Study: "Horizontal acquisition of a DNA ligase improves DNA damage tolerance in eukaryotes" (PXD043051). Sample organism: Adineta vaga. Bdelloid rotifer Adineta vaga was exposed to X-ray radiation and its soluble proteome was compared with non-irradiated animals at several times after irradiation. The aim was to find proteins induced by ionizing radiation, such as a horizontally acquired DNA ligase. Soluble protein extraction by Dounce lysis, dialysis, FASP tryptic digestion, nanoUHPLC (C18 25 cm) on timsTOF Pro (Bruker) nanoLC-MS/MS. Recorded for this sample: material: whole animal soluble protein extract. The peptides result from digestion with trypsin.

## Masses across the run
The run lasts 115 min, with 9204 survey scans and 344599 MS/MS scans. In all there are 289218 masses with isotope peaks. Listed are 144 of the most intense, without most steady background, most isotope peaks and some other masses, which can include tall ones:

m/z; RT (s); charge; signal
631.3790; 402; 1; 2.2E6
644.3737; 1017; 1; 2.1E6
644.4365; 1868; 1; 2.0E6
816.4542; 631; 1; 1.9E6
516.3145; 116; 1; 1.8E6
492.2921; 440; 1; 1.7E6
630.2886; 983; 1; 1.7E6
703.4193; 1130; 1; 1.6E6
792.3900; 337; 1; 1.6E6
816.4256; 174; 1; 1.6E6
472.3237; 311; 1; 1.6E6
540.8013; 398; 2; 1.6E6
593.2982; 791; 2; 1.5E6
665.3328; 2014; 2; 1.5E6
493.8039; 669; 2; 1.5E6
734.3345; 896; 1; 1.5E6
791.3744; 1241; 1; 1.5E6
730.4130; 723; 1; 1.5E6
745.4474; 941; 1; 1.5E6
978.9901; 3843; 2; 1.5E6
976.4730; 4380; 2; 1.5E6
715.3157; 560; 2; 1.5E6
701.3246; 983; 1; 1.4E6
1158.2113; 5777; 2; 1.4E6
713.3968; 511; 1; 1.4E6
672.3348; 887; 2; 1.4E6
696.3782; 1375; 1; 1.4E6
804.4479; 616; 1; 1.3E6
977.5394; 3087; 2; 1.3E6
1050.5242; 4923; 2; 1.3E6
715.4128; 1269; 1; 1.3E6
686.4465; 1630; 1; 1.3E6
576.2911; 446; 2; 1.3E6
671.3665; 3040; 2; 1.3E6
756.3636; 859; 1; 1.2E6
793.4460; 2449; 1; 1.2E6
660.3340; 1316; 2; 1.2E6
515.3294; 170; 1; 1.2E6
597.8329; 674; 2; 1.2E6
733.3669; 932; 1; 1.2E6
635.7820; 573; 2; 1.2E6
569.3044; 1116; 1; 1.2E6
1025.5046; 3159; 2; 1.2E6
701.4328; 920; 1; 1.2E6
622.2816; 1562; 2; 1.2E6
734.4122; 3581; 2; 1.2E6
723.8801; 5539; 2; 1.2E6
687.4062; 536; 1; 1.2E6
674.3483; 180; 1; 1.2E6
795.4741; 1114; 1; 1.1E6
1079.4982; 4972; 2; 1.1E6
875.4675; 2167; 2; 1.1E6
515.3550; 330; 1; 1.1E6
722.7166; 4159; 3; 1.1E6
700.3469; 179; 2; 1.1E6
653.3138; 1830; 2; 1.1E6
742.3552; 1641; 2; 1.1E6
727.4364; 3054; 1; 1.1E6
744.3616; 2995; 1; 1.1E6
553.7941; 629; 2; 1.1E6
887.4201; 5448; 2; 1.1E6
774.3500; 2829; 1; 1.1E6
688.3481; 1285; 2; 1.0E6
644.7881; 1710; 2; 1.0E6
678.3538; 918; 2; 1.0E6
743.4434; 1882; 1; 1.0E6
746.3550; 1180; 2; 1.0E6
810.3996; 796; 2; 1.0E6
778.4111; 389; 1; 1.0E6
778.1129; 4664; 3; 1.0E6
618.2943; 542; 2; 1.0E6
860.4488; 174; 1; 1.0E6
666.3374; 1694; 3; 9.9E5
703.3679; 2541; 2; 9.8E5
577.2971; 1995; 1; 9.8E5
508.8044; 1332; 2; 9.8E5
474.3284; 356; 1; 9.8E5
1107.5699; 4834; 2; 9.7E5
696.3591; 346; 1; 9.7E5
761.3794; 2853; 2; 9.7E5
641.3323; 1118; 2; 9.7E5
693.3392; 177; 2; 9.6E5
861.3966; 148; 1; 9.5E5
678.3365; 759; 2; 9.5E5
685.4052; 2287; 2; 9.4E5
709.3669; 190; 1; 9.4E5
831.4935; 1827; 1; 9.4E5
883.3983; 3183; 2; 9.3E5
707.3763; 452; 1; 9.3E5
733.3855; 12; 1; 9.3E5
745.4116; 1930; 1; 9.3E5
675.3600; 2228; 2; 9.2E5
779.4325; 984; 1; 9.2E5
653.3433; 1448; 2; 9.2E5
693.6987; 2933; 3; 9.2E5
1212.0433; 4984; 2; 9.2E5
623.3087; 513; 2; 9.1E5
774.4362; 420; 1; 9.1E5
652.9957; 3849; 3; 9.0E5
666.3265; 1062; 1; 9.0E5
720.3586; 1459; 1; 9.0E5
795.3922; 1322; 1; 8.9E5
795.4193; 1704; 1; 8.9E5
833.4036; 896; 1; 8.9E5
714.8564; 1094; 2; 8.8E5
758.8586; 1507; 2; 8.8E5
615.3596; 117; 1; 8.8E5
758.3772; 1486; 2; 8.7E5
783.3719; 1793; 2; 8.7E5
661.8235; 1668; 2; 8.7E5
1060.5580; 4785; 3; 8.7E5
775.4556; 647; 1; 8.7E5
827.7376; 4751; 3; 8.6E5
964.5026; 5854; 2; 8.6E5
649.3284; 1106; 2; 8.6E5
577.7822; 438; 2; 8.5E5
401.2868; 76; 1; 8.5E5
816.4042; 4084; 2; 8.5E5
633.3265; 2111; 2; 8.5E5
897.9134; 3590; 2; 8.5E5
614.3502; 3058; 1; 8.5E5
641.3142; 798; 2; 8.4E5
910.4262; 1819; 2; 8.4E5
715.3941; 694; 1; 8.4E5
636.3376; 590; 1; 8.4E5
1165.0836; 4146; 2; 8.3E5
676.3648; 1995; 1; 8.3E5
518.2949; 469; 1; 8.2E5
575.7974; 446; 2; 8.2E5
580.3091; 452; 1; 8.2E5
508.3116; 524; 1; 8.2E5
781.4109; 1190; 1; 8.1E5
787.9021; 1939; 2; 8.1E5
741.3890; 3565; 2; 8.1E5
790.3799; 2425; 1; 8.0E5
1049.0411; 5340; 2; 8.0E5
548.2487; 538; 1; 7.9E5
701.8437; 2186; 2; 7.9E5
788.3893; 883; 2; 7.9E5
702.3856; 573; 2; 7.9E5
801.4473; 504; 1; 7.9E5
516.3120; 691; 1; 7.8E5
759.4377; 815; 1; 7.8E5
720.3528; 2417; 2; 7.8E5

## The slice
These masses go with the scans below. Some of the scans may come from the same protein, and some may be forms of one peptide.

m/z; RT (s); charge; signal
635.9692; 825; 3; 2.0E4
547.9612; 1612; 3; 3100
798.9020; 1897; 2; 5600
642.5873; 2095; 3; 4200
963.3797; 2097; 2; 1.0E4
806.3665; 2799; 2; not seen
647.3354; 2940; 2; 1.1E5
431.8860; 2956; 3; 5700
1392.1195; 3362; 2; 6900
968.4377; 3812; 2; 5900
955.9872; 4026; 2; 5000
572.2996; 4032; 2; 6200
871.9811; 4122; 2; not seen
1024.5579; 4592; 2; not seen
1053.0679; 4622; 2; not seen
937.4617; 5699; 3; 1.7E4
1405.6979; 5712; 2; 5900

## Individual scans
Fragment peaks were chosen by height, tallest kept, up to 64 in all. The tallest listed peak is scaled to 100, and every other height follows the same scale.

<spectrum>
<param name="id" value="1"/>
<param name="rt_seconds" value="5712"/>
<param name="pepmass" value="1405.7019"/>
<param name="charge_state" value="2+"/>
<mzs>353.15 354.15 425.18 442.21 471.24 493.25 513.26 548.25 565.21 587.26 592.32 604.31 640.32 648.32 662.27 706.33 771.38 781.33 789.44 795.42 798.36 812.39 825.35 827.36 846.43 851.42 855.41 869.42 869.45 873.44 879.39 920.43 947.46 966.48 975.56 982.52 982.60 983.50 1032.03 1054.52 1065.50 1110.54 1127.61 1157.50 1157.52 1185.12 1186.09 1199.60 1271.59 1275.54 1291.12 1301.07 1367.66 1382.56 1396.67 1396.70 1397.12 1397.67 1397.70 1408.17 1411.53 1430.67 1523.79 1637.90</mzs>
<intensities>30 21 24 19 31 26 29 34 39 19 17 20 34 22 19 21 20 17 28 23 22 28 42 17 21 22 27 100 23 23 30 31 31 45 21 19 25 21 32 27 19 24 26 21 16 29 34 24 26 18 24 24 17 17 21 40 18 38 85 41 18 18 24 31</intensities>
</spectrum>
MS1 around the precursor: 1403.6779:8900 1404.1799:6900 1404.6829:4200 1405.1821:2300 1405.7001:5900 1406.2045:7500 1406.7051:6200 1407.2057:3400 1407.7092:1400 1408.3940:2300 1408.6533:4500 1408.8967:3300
Candidate: QQNAAGGGGTANFLTGAALGALGGYVFGNR
Match confidence: 60%
Close rivals: none of these 40%
Fragment annotation: b3-H2O = 353.15; b3-NH3 = 354.15; b4-NH3 = 425.18; b4 = 442.21; y4 = 493.25; y5 = 592.32; y7 = 812.39; b10-NH3 = 825.35; y8 = 869.42; y9 = 982.52; b13-NH3 = 1157.50; y26²⁺ = 1185.12; p-H2O²⁺ = 1396.70; y16 = 1523.79

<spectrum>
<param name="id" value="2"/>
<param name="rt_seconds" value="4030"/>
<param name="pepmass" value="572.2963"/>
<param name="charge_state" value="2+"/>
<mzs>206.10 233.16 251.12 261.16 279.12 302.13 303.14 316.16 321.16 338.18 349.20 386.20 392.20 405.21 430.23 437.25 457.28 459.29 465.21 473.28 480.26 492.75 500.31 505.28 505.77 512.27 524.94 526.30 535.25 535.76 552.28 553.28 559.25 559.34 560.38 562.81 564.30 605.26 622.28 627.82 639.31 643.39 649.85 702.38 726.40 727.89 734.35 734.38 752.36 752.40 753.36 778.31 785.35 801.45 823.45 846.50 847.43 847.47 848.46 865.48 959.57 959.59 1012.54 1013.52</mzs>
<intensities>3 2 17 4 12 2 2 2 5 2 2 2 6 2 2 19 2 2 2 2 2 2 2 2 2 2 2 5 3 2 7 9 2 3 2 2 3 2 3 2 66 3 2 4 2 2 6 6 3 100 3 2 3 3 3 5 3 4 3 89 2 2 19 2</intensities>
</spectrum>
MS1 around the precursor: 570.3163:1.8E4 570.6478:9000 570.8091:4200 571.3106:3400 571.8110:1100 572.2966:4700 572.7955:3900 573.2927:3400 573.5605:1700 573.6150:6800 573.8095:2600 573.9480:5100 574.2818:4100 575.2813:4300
Candidate: MFILSDVYR
Match confidence: 99%
Close rivals: -
Fragment annotation: internal FI-CO = 233.16; a2 = 251.12; internal FI = 261.16; b2 = 279.12; internal SDV = 302.13; y2-NH3 = 321.16; y2 = 338.18; b3 = 392.20; y3 = 437.25; b4 = 505.28; y4-NH3 = 535.25; y4 = 552.28; y5-NH3 = 622.28; y5 = 639.31; y6-H2O = 734.38; y6 = 752.40; y7-H2O = 847.47; y7-NH3 = 848.46; y7 = 865.48; y8 = 1012.54

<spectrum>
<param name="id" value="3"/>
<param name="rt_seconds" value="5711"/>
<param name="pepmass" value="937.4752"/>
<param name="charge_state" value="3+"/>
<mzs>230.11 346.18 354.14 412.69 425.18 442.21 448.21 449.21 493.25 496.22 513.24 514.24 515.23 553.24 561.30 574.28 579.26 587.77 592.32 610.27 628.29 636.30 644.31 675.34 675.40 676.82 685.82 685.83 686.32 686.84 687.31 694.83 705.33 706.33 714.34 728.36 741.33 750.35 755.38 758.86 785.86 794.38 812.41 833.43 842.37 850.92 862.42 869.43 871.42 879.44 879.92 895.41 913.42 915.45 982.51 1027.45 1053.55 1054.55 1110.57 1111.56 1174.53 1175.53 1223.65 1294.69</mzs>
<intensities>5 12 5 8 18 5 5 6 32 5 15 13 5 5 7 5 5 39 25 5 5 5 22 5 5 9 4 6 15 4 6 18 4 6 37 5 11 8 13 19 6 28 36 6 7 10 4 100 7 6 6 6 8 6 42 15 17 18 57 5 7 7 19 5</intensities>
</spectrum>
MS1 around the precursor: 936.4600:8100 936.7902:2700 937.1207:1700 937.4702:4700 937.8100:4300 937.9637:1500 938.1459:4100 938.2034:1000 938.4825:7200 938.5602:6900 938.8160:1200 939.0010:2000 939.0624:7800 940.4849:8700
Candidate: QQNAAGGGGTANFLTGAALGALGGYVFGNR
Match confidence: 99%
Close rivals: -
Fragment annotation: y3 = 346.18; b3-NH3 = 354.14; b4-NH3 = 425.18; b4 = 442.21; y4 = 493.25; b5-NH3 = 496.22; b5 = 513.24; b6-NH3 = 553.24; y5 = 592.32; b7-NH3 = 610.27; b9 = 741.33; y6 = 755.38; y7 = 812.41; b10 = 842.37; y8 = 869.43; b11-H2O = 895.41; b11 = 913.42; y9 = 982.51; b12 = 1027.45; y10 = 1053.55; y10 iso1 = 1054.55; y11 = 1110.57; b13 = 1174.53; b13 iso1 = 1175.53; y12 = 1223.65; y13 = 1294.69

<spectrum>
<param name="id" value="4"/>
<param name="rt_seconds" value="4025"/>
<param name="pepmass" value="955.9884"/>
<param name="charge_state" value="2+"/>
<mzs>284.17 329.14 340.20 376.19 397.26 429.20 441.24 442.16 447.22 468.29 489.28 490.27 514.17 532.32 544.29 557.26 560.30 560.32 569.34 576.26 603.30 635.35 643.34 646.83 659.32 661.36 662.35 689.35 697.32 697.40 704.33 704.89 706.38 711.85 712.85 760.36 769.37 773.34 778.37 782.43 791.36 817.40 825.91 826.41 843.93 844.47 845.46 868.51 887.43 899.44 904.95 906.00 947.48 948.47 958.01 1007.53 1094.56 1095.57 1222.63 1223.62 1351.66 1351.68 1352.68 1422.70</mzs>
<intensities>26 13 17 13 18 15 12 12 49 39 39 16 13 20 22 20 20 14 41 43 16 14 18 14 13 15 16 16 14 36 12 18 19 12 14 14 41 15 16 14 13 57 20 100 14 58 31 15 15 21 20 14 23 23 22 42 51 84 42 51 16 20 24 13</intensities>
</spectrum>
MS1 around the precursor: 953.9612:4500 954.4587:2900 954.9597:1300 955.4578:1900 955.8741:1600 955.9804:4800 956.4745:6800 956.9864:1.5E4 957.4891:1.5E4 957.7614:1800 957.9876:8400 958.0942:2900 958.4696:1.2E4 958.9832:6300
Candidate: IFIDAEQSYFQTAIHK
Match confidence: 99%
Close rivals: -
Fragment annotation: y2 = 284.17; internal FID = 376.19; y3 = 397.26; internal FIDA = 447.22; y4 = 468.29; b4 = 489.28; a5 = 532.32; b5 = 560.30; y5 = 569.34; y10-NH3²⁺ = 603.30; a6 = 661.36; b6 = 689.35; y6 = 697.40; y12²⁺ = 711.85; y13-H2O²⁺ = 760.36; y13²⁺ = 769.37; b7 = 817.40; y14²⁺ = 825.91; y7 = 844.47; b8-NH3 = 887.43; y15²⁺ = 899.44; p-NH3²⁺ = 947.48; y8 = 1007.53; y9 = 1094.56; y10 = 1222.63; y10 iso1 = 1223.62; y11 = 1351.66; y12 = 1422.70

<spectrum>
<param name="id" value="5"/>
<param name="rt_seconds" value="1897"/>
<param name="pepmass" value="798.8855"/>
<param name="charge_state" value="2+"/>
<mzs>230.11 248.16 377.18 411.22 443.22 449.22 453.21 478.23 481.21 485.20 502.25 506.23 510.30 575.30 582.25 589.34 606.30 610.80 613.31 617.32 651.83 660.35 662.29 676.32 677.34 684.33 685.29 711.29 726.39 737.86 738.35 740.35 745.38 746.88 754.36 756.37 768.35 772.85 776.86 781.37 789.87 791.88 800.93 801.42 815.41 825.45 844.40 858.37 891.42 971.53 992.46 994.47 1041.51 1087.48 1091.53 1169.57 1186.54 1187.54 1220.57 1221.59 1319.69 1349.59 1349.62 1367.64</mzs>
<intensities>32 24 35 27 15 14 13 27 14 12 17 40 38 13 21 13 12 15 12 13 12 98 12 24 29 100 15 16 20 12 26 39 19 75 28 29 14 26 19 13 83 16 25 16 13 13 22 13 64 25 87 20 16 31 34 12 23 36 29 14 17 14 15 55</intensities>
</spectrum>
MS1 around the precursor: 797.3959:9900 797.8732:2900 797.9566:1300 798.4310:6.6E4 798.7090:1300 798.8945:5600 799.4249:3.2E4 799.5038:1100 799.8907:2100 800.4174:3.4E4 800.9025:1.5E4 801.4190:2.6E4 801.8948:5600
Candidate: TQFEVTHDEVYTK
Match confidence: 99%
Close rivals: -
Fragment annotation: b2 = 230.11; y2 = 248.16; b3 = 377.18; y3 = 411.22; internal VTHD = 453.21; a4 = 478.23; internal HDEV = 481.21; b4 = 506.23; y4 = 510.30; y10²⁺ = 610.80; y11²⁺ = 684.33; y6 = 754.36; p-H2O²⁺ = 789.87; y7 = 891.42; y8 = 992.46; b9 = 1087.48; y9 = 1091.53; b10 = 1186.54; y10 = 1220.57; b11 = 1349.59; y11-H2O = 1349.62; y11 = 1367.64

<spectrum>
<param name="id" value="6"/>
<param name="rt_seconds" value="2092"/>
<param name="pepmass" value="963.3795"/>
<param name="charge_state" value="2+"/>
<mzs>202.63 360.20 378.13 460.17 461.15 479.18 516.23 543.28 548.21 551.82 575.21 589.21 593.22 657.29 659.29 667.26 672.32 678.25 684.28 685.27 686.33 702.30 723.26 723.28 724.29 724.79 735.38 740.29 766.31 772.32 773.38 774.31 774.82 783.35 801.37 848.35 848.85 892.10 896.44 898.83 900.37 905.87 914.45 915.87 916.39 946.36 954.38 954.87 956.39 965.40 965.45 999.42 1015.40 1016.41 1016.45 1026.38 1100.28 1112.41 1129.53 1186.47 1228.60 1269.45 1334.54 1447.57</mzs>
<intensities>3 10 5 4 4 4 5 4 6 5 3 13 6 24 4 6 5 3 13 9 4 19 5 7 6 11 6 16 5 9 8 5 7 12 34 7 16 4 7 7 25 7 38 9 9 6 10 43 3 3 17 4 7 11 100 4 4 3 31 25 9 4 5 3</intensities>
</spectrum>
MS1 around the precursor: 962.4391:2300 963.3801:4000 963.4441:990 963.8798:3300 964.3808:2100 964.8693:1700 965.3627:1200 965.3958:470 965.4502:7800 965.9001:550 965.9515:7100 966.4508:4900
Candidate: DDFTNFGNDGADC(+57.02)HANR
Match confidence: 99%
Close rivals: -
Fragment annotation: y3 = 360.20; b3 = 378.13; b4 = 479.18; b5-H2O = 575.21; b5 = 593.22; y5 = 657.29; y12²⁺ = 667.26; b6-NH3 = 723.26; y13²⁺ = 724.29; y13²⁺ iso1 = 724.79; b6 = 740.29; y14-NH3²⁺ = 766.31; y6 = 772.32; y14²⁺ = 774.82; y15²⁺ = 848.35; y8 = 900.37; y16²⁺ = 905.87; p-H2O²⁺ = 954.38; p-NH3²⁺ = 954.87; y9 = 1015.40; b9 = 1026.38; y10-NH3 = 1112.41; y11 = 1186.47; y13 = 1447.57

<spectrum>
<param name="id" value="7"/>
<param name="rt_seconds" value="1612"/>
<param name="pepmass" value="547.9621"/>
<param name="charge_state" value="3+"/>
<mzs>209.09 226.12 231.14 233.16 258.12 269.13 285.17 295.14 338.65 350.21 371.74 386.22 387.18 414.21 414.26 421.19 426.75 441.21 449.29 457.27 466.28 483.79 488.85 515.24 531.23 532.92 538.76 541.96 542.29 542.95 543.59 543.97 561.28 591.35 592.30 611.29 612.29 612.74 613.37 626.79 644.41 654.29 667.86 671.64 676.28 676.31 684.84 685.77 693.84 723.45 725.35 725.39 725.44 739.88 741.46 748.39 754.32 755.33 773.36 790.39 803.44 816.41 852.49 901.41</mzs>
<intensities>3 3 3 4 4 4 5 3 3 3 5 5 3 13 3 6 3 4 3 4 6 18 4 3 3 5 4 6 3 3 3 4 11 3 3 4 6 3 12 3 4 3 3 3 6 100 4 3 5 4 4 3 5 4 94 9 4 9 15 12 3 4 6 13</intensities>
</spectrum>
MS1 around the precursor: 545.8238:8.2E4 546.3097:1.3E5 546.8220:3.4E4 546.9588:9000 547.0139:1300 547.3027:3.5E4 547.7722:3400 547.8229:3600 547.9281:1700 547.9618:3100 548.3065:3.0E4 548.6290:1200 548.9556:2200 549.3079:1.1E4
Candidate: RQEFDPQPIRVD(+14.02)K
Match confidence: 55%
Close rivals: RQEFDPQPIR(+14.02)VDK 30%
The peaks do not settle the modification site.
Fragment annotation (best match): internal PQ = 226.12; b2 = 285.17; b5²⁺ = 338.65; a3 = 386.22; b6²⁺ = 387.18; b3 = 414.21; y7-NH3²⁺ = 426.75; y8²⁺ = 483.79; p-H2O³⁺ = 541.96; p-NH3³⁺ = 542.29; b4 = 561.28; y5 = 644.41; b5 = 676.31; y6-H2O = 723.45; b12-NH3²⁺ = 739.88; y6 = 741.46; b12²⁺ = 748.39; b6 = 773.36; y7-NH3 = 852.49; b7 = 901.41

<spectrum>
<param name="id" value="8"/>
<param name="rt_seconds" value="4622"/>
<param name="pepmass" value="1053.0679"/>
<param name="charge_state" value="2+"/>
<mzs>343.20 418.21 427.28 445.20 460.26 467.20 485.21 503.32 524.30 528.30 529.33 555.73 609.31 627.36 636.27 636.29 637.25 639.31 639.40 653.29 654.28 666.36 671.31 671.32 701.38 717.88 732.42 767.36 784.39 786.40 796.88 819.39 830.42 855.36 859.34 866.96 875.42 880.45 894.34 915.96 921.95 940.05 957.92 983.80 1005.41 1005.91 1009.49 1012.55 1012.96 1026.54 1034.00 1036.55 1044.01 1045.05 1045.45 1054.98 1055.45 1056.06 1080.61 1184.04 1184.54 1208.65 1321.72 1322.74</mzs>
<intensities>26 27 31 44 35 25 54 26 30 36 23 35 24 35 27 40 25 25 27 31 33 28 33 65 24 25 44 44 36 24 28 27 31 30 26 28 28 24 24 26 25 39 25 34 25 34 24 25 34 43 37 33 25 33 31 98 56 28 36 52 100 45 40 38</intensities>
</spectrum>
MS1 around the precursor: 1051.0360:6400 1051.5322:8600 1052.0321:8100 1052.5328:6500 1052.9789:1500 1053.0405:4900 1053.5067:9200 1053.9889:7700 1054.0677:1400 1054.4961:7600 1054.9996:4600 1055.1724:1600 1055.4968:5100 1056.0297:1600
Candidate: GGNQQSVLLENVQTLTLYK
Match confidence: 80%
Close rivals: none of these 20%
Fragment annotation: b5-H2O = 467.20; b5 = 485.21; y4 = 524.30; b7-H2O = 653.29; b7-NH3 = 654.28; b7 = 671.31; b8-NH3 = 767.36; b8 = 784.39; b9-NH3 = 880.45; b10-NH3 = 1009.49; b10 = 1026.54; y10 = 1208.65; y11 = 1321.72

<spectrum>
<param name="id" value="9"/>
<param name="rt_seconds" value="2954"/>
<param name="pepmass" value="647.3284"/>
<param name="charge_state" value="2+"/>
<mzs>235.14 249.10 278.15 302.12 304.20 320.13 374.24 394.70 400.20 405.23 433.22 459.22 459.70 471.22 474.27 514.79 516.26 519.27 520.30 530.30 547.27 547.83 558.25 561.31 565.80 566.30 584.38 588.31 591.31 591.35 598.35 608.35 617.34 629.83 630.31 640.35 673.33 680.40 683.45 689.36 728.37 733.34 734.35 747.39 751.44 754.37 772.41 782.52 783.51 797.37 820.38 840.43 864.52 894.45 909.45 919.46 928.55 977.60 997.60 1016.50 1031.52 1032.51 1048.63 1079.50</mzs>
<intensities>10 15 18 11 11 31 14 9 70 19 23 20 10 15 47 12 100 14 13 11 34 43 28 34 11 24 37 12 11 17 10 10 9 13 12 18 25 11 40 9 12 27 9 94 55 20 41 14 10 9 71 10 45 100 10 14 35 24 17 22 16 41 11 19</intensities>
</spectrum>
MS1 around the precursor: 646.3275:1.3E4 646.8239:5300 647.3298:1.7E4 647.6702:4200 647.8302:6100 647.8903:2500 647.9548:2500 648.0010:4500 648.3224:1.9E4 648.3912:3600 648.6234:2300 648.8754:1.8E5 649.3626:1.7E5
Candidate: YVHFWSPVMK
Match confidence: 99%
Close rivals: -
Fragment annotation: a2 = 235.14; y2 = 278.15; b3 = 400.20; b7²⁺ = 459.22; internal HFW = 471.22; y4 = 474.27; y8²⁺ = 516.26; a4 = 519.27; b4 = 547.27; internal HFWS = 558.25; y5 = 561.31; y9²⁺ = 565.80; b5 = 733.34; y6 = 747.39; b6 = 820.38; y7 = 894.45; b8 = 1016.50; y8 = 1031.52

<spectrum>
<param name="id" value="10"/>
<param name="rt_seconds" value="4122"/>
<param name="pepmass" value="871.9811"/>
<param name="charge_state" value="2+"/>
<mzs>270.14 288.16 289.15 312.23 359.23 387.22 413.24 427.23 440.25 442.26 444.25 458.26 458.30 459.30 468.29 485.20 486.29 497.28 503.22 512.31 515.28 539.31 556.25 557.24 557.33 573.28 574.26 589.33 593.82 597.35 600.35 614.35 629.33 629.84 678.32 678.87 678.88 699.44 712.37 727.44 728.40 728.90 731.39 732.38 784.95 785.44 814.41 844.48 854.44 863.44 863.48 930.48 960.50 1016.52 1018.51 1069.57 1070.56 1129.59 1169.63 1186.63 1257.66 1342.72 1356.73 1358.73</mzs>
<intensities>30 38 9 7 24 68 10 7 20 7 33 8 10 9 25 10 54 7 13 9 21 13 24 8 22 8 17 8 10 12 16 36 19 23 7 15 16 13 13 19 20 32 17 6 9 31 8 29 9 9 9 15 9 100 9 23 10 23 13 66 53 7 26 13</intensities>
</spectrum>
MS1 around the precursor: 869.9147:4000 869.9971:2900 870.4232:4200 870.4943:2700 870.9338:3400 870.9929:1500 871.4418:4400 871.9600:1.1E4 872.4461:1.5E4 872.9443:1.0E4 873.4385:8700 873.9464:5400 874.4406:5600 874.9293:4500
Candidate: unassigned

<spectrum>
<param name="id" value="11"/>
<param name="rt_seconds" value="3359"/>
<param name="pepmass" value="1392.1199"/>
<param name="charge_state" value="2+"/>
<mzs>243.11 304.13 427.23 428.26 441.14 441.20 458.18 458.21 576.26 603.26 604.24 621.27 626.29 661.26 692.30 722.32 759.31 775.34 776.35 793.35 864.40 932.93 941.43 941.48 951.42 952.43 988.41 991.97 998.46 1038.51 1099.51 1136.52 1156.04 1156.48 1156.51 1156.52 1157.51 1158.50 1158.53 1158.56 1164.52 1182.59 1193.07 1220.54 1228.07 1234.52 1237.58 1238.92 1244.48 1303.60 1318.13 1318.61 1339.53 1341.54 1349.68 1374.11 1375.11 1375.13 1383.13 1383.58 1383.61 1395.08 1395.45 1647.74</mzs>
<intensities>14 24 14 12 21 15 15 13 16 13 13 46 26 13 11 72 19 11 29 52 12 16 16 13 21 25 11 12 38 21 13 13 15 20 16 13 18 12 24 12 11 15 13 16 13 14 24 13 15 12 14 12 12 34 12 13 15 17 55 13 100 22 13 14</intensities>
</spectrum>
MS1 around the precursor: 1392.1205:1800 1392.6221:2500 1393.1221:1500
Candidate: TNNQYTAGTANTGWFGTGTTNTDAYR
Match confidence: 90%
Close rivals: -
Fragment annotation: b5-H2O = 603.26; b5-NH3 = 604.24; b5 = 621.27; b6 = 722.32; b7-H2O = 775.34; b7 = 793.35; y8 = 941.43; b9 = 951.42; y9 = 998.46; y10 = 1099.51; b11 = 1136.52; y11 = 1156.52; b12-NH3 = 1220.54; y12 = 1303.60; p-H2O²⁺ = 1383.13; p-NH3²⁺ = 1383.61; y15 = 1647.74

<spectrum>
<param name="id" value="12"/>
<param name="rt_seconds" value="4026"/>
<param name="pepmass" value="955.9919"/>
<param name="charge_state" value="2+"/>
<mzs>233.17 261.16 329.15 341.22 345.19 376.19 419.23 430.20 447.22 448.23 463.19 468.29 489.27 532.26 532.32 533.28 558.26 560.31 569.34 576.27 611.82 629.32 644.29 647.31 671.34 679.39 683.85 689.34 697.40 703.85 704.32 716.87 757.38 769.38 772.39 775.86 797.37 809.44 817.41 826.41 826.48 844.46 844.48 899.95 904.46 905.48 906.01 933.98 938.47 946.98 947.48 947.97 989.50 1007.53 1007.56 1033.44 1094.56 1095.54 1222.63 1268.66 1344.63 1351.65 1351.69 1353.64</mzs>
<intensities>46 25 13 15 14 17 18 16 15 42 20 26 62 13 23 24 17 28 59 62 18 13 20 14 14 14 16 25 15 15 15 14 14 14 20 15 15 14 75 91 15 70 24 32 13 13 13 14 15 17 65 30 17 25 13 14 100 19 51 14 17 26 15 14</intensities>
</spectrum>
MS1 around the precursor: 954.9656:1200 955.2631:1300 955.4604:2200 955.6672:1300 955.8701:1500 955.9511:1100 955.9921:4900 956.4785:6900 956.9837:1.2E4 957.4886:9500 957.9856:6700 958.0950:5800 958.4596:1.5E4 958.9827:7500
Same precursor as scan 4 and at about the same time. Recurring here: scan 4's y5, y6, y7, y8, y9, y10, y11 and y13²⁺.
Candidate: IFIDAEQSYFQTAIHK
Match confidence: 99%
Close rivals: -
Fragment annotation: a2 = 233.17; b2 = 261.16; internal FID = 376.19; y4 = 468.29; b4 = 489.27; a5 = 532.32; b5 = 560.31; y5 = 569.34; y10²⁺ = 611.82; b6-H2O = 671.34; y6-H2O = 679.39; b6 = 689.34; y6 = 697.40; y13²⁺ = 769.38; b7 = 817.41; y7 = 844.46; b8 = 904.46; p-H2O²⁺ = 946.98; p-NH3²⁺ = 947.48; y8 = 1007.53; y9 = 1094.56; y10 = 1222.63; y11 = 1351.65

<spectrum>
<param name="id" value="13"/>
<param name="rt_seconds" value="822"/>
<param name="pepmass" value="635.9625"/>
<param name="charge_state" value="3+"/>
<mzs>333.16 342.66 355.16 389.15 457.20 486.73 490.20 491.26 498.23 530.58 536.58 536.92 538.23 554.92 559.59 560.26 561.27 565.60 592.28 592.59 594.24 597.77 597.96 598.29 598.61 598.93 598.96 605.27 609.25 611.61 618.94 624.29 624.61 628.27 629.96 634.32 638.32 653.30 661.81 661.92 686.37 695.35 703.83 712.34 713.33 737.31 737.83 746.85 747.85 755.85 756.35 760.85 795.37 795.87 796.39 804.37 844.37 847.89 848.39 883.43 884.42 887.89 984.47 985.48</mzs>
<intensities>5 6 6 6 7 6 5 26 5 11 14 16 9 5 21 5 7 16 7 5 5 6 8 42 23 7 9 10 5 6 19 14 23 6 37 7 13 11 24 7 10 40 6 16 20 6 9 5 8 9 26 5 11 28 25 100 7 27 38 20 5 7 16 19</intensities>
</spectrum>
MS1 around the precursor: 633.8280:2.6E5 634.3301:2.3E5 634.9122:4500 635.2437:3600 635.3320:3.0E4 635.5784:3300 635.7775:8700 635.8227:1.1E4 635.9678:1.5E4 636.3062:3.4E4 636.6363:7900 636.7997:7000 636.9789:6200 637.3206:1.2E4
Candidate: NPSPSTGGSHTSTGFGGTTR
Match confidence: 99%
Close rivals: -
Fragment annotation: y5 = 491.26; y17³⁺ = 536.58; y17³⁺ iso1 = 536.92; y11²⁺ = 561.27; y18³⁺ = 565.60; b13-NH3²⁺ = 597.77; y13-H2O²⁺ = 624.29; p-H2O³⁺ = 629.96; y6 = 638.32; y14-NH3²⁺ = 653.30; y14²⁺ = 661.81; y7 = 695.35; y15-NH3²⁺ = 703.83; y15²⁺ = 712.34; y16-H2O²⁺ = 746.85; y16²⁺ = 755.85; y17-H2O²⁺ = 795.37; y17-NH3²⁺ = 795.87; y8 = 796.39; y17²⁺ = 804.37; y18²⁺ = 847.89; y18²⁺ iso1 = 848.39; y9 = 883.43; y19-NH3²⁺ = 887.89; y10 = 984.47; y10 iso1 = 985.48

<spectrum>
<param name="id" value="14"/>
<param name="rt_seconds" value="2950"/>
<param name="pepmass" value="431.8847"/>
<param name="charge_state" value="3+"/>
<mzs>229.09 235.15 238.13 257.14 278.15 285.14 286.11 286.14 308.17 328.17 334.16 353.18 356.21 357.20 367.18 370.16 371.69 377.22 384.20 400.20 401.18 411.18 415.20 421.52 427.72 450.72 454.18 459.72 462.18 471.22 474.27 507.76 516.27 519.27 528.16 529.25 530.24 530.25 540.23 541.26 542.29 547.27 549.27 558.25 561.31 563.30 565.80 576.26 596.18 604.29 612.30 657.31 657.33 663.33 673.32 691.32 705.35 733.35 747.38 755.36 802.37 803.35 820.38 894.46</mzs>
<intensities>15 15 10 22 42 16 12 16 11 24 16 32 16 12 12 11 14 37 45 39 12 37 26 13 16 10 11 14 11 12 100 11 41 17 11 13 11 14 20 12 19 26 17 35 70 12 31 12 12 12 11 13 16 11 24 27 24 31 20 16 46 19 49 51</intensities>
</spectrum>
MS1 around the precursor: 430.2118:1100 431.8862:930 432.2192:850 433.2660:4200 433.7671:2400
Same neutral mass as scan 9, in a different charge state and at about the same time. Recurring here: that scan's b6, y2, y4, y5, y6, y7, y8²⁺ and y9²⁺.
Candidate: YVHFWSPVMK
Match confidence: 99%
Close rivals: -
Fragment annotation: a2 = 235.15; internal HF-CO = 257.14; y2 = 278.15; internal HF = 285.14; internal PVM = 328.17; internal FW = 334.16; b5²⁺ = 367.18; y3 = 377.22; internal VHF = 384.20; b3 = 400.20; internal HFW = 471.22; y4 = 474.27; y8-NH3²⁺ = 507.76; y8²⁺ = 516.27; a4 = 519.27; b4 = 547.27; internal HFWS = 558.25; y5 = 561.31; y9²⁺ = 565.80; a5 = 705.35; b5 = 733.35; y6 = 747.38; b6-H2O = 802.37; b6 = 820.38; y7 = 894.46

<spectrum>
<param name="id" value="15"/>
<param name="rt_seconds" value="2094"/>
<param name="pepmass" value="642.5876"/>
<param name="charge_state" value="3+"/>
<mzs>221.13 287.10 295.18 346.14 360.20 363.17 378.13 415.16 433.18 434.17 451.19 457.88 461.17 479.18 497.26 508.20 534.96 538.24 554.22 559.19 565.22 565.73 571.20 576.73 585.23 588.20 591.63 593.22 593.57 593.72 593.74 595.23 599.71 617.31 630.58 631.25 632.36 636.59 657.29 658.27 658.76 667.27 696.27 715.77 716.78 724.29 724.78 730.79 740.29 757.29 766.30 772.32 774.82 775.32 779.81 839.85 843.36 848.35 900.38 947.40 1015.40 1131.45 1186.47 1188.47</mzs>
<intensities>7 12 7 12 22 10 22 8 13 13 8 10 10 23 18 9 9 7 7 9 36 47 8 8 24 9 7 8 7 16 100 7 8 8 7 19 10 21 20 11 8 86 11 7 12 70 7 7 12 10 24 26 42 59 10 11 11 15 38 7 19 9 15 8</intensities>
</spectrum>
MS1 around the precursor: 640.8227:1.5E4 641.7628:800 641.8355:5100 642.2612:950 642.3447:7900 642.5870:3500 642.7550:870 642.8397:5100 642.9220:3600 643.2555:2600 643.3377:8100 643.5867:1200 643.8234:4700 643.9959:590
The same neutral mass as scan 6, at another charge and at about the same time. The peaks in common include that scan's y6, y8, y9, y11, y12²⁺, y13²⁺, y14²⁺ and y15²⁺.
Candidate: DDFTNFGNDGADC(+57.02)HANR
Match confidence: 99%
Close rivals: -
Fragment annotation: internal GND = 287.10; y3 = 360.20; internal FTN = 363.17; b3 = 378.13; b4-H2O = 461.17; b4 = 479.18; y4 = 497.26; y9²⁺ = 508.20; y10²⁺ = 565.22; y10²⁺ iso1 = 565.73; y11-NH3²⁺ = 585.23; b5 = 593.22; y11²⁺ = 593.74; p-H2O³⁺ = 636.59; y5 = 657.29; y12-H2O²⁺ = 658.27; y12-NH3²⁺ = 658.76; y12²⁺ = 667.27; y13-NH3²⁺ = 715.77; y13²⁺ = 724.29; b6 = 740.29; y14-NH3²⁺ = 766.30; y6 = 772.32; y14²⁺ = 774.82; y14²⁺ iso1 = 775.32; y15-NH3²⁺ = 839.85; y7 = 843.36; y15²⁺ = 848.35; y8 = 900.38; y9 = 1015.40; y11 = 1186.47

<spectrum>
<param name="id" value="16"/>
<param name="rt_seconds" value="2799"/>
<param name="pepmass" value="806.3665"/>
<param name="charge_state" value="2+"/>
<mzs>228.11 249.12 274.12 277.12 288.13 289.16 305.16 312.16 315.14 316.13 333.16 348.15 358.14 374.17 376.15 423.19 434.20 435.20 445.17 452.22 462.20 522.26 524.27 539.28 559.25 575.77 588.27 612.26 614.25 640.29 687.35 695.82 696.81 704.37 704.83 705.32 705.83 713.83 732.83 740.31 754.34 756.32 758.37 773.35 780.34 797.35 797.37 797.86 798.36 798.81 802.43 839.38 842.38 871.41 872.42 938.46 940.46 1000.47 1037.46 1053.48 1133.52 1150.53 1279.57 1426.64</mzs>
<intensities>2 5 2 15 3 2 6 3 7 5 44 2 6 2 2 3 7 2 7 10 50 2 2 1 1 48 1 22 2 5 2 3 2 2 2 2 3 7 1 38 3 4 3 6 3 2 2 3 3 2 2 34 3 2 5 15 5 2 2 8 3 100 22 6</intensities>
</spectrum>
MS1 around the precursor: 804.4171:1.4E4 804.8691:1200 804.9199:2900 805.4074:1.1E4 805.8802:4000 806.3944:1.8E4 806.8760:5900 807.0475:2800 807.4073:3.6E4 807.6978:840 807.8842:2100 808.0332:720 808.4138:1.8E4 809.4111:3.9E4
Candidate: NAFEPDVVQC(+57.02)YNR
Match confidence: 99%
Close rivals: -
Fragment annotation: internal FE-CO = 249.12; internal FE = 277.12; y2 = 289.16; a3 = 305.16; internal PDV = 312.16; b3-H2O = 315.14; b3-NH3 = 316.13; b3 = 333.16; internal AFE = 348.15; internal FEP = 374.17; a4 = 434.20; y3-NH3 = 435.20; b4-NH3 = 445.17; y3 = 452.22; b4 = 462.20; internal PDVVQ = 539.28; b5 = 559.25; y9²⁺ = 575.77; y4 = 612.26; y10²⁺ = 640.29; y11-NH3²⁺ = 705.32; y11-NH3²⁺ iso1 = 705.83; y11²⁺ = 713.83; y5 = 740.31; b7-NH3 = 756.32; b7 = 773.35; p-H2O²⁺ = 797.37; p-NH3²⁺ = 797.86; p-NH3²⁺ iso1 = 798.36; y6 = 839.38; b8 = 872.42; y7 = 938.46; b9 = 1000.47; y8 = 1053.48; y9-NH3 = 1133.52; y9 = 1150.53; y10 = 1279.57; y11 = 1426.64

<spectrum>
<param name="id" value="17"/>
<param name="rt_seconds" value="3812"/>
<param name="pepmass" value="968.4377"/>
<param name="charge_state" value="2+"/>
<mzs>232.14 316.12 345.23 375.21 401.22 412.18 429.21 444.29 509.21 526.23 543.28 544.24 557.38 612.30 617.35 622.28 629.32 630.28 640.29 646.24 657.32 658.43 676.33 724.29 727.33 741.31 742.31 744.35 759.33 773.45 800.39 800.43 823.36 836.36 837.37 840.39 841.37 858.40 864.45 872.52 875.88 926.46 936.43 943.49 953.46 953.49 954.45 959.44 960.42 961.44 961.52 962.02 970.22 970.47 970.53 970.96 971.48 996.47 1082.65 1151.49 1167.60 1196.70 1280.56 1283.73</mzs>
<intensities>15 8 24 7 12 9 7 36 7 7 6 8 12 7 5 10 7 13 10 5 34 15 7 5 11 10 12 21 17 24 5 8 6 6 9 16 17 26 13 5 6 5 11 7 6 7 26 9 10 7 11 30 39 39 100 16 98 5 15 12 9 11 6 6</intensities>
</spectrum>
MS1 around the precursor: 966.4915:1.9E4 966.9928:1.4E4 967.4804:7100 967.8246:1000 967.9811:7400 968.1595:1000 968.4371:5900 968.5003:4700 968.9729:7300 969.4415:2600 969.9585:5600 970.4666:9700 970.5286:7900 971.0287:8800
Candidate: GSNGIDIQWEC(+57.02)TAEMPK
Match confidence: 90%
Close rivals: -
Fragment annotation: b4 = 316.12; y3 = 375.21; b5-NH3 = 412.18; b5 = 429.21; b6-H2O = 526.23; b6 = 544.24; a7 = 629.32; b7-NH3 = 640.29; b7 = 657.32; y6 = 676.33; y7 = 836.36; b9-H2O = 953.46; p-H2O²⁺ = 959.44; y9 = 1151.49

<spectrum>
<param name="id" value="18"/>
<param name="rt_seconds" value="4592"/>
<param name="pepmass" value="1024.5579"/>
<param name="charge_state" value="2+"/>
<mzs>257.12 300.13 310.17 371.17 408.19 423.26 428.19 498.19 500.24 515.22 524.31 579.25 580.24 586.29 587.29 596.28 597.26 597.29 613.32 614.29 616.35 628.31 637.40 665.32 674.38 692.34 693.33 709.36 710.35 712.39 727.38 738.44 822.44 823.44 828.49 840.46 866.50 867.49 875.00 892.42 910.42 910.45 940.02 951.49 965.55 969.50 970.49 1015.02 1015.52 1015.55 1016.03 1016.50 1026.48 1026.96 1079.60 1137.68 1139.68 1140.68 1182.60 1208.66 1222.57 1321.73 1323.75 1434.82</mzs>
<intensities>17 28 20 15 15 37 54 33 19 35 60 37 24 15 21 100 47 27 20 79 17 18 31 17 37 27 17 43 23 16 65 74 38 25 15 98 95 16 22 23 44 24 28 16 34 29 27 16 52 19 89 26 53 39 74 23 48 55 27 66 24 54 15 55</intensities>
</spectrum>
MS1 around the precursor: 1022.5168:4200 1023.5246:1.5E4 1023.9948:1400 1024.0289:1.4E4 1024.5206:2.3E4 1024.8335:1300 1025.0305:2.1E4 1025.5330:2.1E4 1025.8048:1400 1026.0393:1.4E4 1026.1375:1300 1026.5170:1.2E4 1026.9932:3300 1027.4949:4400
Candidate: GNQQSVLLENVQTLTLYK
Match confidence: 99%
Close rivals: -
Fragment annotation: internal QQ = 257.12; b3 = 300.13; y2 = 310.17; internal NQQ = 371.17; y3 = 423.26; b4 = 428.19; b5-NH3 = 498.19; b5 = 515.22; y4 = 524.31; a6 = 586.29; b6-H2O = 596.28; b6-NH3 = 597.26; b6 = 614.29; y5 = 637.40; b7-H2O = 709.36; b7-NH3 = 710.35; b7 = 727.38; y6 = 738.44; b8-H2O = 822.44; b8-NH3 = 823.44; b8 = 840.46; y7 = 866.50; y15²⁺ = 875.00; b9-H2O = 951.49; y8 = 965.55; b9 = 969.50; p-H2O²⁺ = 1015.55; p-NH3²⁺ = 1016.03; y9 = 1079.60; b11 = 1182.60; y10 = 1208.66; y11 = 1321.73; y12 = 1434.82

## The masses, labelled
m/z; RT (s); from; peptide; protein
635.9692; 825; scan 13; NPSPSTGGSHTSTGFGGTTR; Store-operated calcium entry-associated regulatory factor (B2ZF86)
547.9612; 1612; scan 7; RQEFDPQPIRVD(+14.02)K (site uncertain); Large ribosomal subunit protein mL38 (A0A814YHN6)
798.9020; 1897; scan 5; TQFEVTHDEVYTK; Large ribosomal subunit protein mL38 (A0A814YHN6)
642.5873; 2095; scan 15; DDFTNFGNDGADC(+57.02)HANR; Store-operated calcium entry-associated regulatory factor (B2ZF86)
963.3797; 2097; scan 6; DDFTNFGNDGADC(+57.02)HANR; Store-operated calcium entry-associated regulatory factor (B2ZF86)
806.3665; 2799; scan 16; NAFEPDVVQC(+57.02)YNR; Store-operated calcium entry-associated regulatory factor (B2ZF86)
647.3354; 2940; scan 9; YVHFWSPVMK; Large ribosomal subunit protein mL38 (A0A814YHN6)
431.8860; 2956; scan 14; YVHFWSPVMK; Large ribosomal subunit protein mL38 (A0A814YHN6)
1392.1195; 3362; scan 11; TNNQYTAGTANTGWFGTGTTNTDAYR; Store-operated calcium entry-associated regulatory factor (B2ZF86)
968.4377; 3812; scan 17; GSNGIDIQWEC(+57.02)TAEMPK; Store-operated calcium entry-associated regulatory factor (B2ZF86)
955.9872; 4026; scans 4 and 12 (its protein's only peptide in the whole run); IFIDAEQSYFQTAIHK; Proline dehydrogenase (A0A815EKW7) (rests on one peptide)
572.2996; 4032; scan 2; MFILSDVYR; Large ribosomal subunit protein mL38 (A0A814YHN6)
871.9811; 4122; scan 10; unknown; -
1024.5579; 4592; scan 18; GNQQSVLLENVQTLTLYK; Store-operated calcium entry-associated regulatory factor (B2ZF86)
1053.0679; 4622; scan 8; GGNQQSVLLENVQTLTLYK (uncertain); Store-operated calcium entry-associated regulatory factor (B2ZF86), if the peptide is right
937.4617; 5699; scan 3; QQNAAGGGGTANFLTGAALGALGGYVFGNR; Store-operated calcium entry-associated regulatory factor (B2ZF86)
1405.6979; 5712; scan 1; QQNAAGGGGTANFLTGAALGALGGYVFGNR (uncertain); Store-operated calcium entry-associated regulatory factor (B2ZF86), if the peptide is right

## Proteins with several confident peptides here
- Scans 2, 5, 7, 9 and 14: 4 peptides of Large ribosomal subunit protein mL38 (EDS130_LOCUS26841, A0A814YHN6, Adineta ricciae). These scans cover residues 1-9, 37-46, 171-183 and 194-206 of its 559 residues.
- Scans 3, 6, 11, 13, 15, 16, 17 and 18: 7 peptides of Store-operated calcium entry-associated regulatory factor (B2ZF86, Adineta vaga). These scans cover residues 21-38, 62-91, 232-278, 280-305 and 307-326 of its 327 residues. Scans 1 and 8 may belong here too.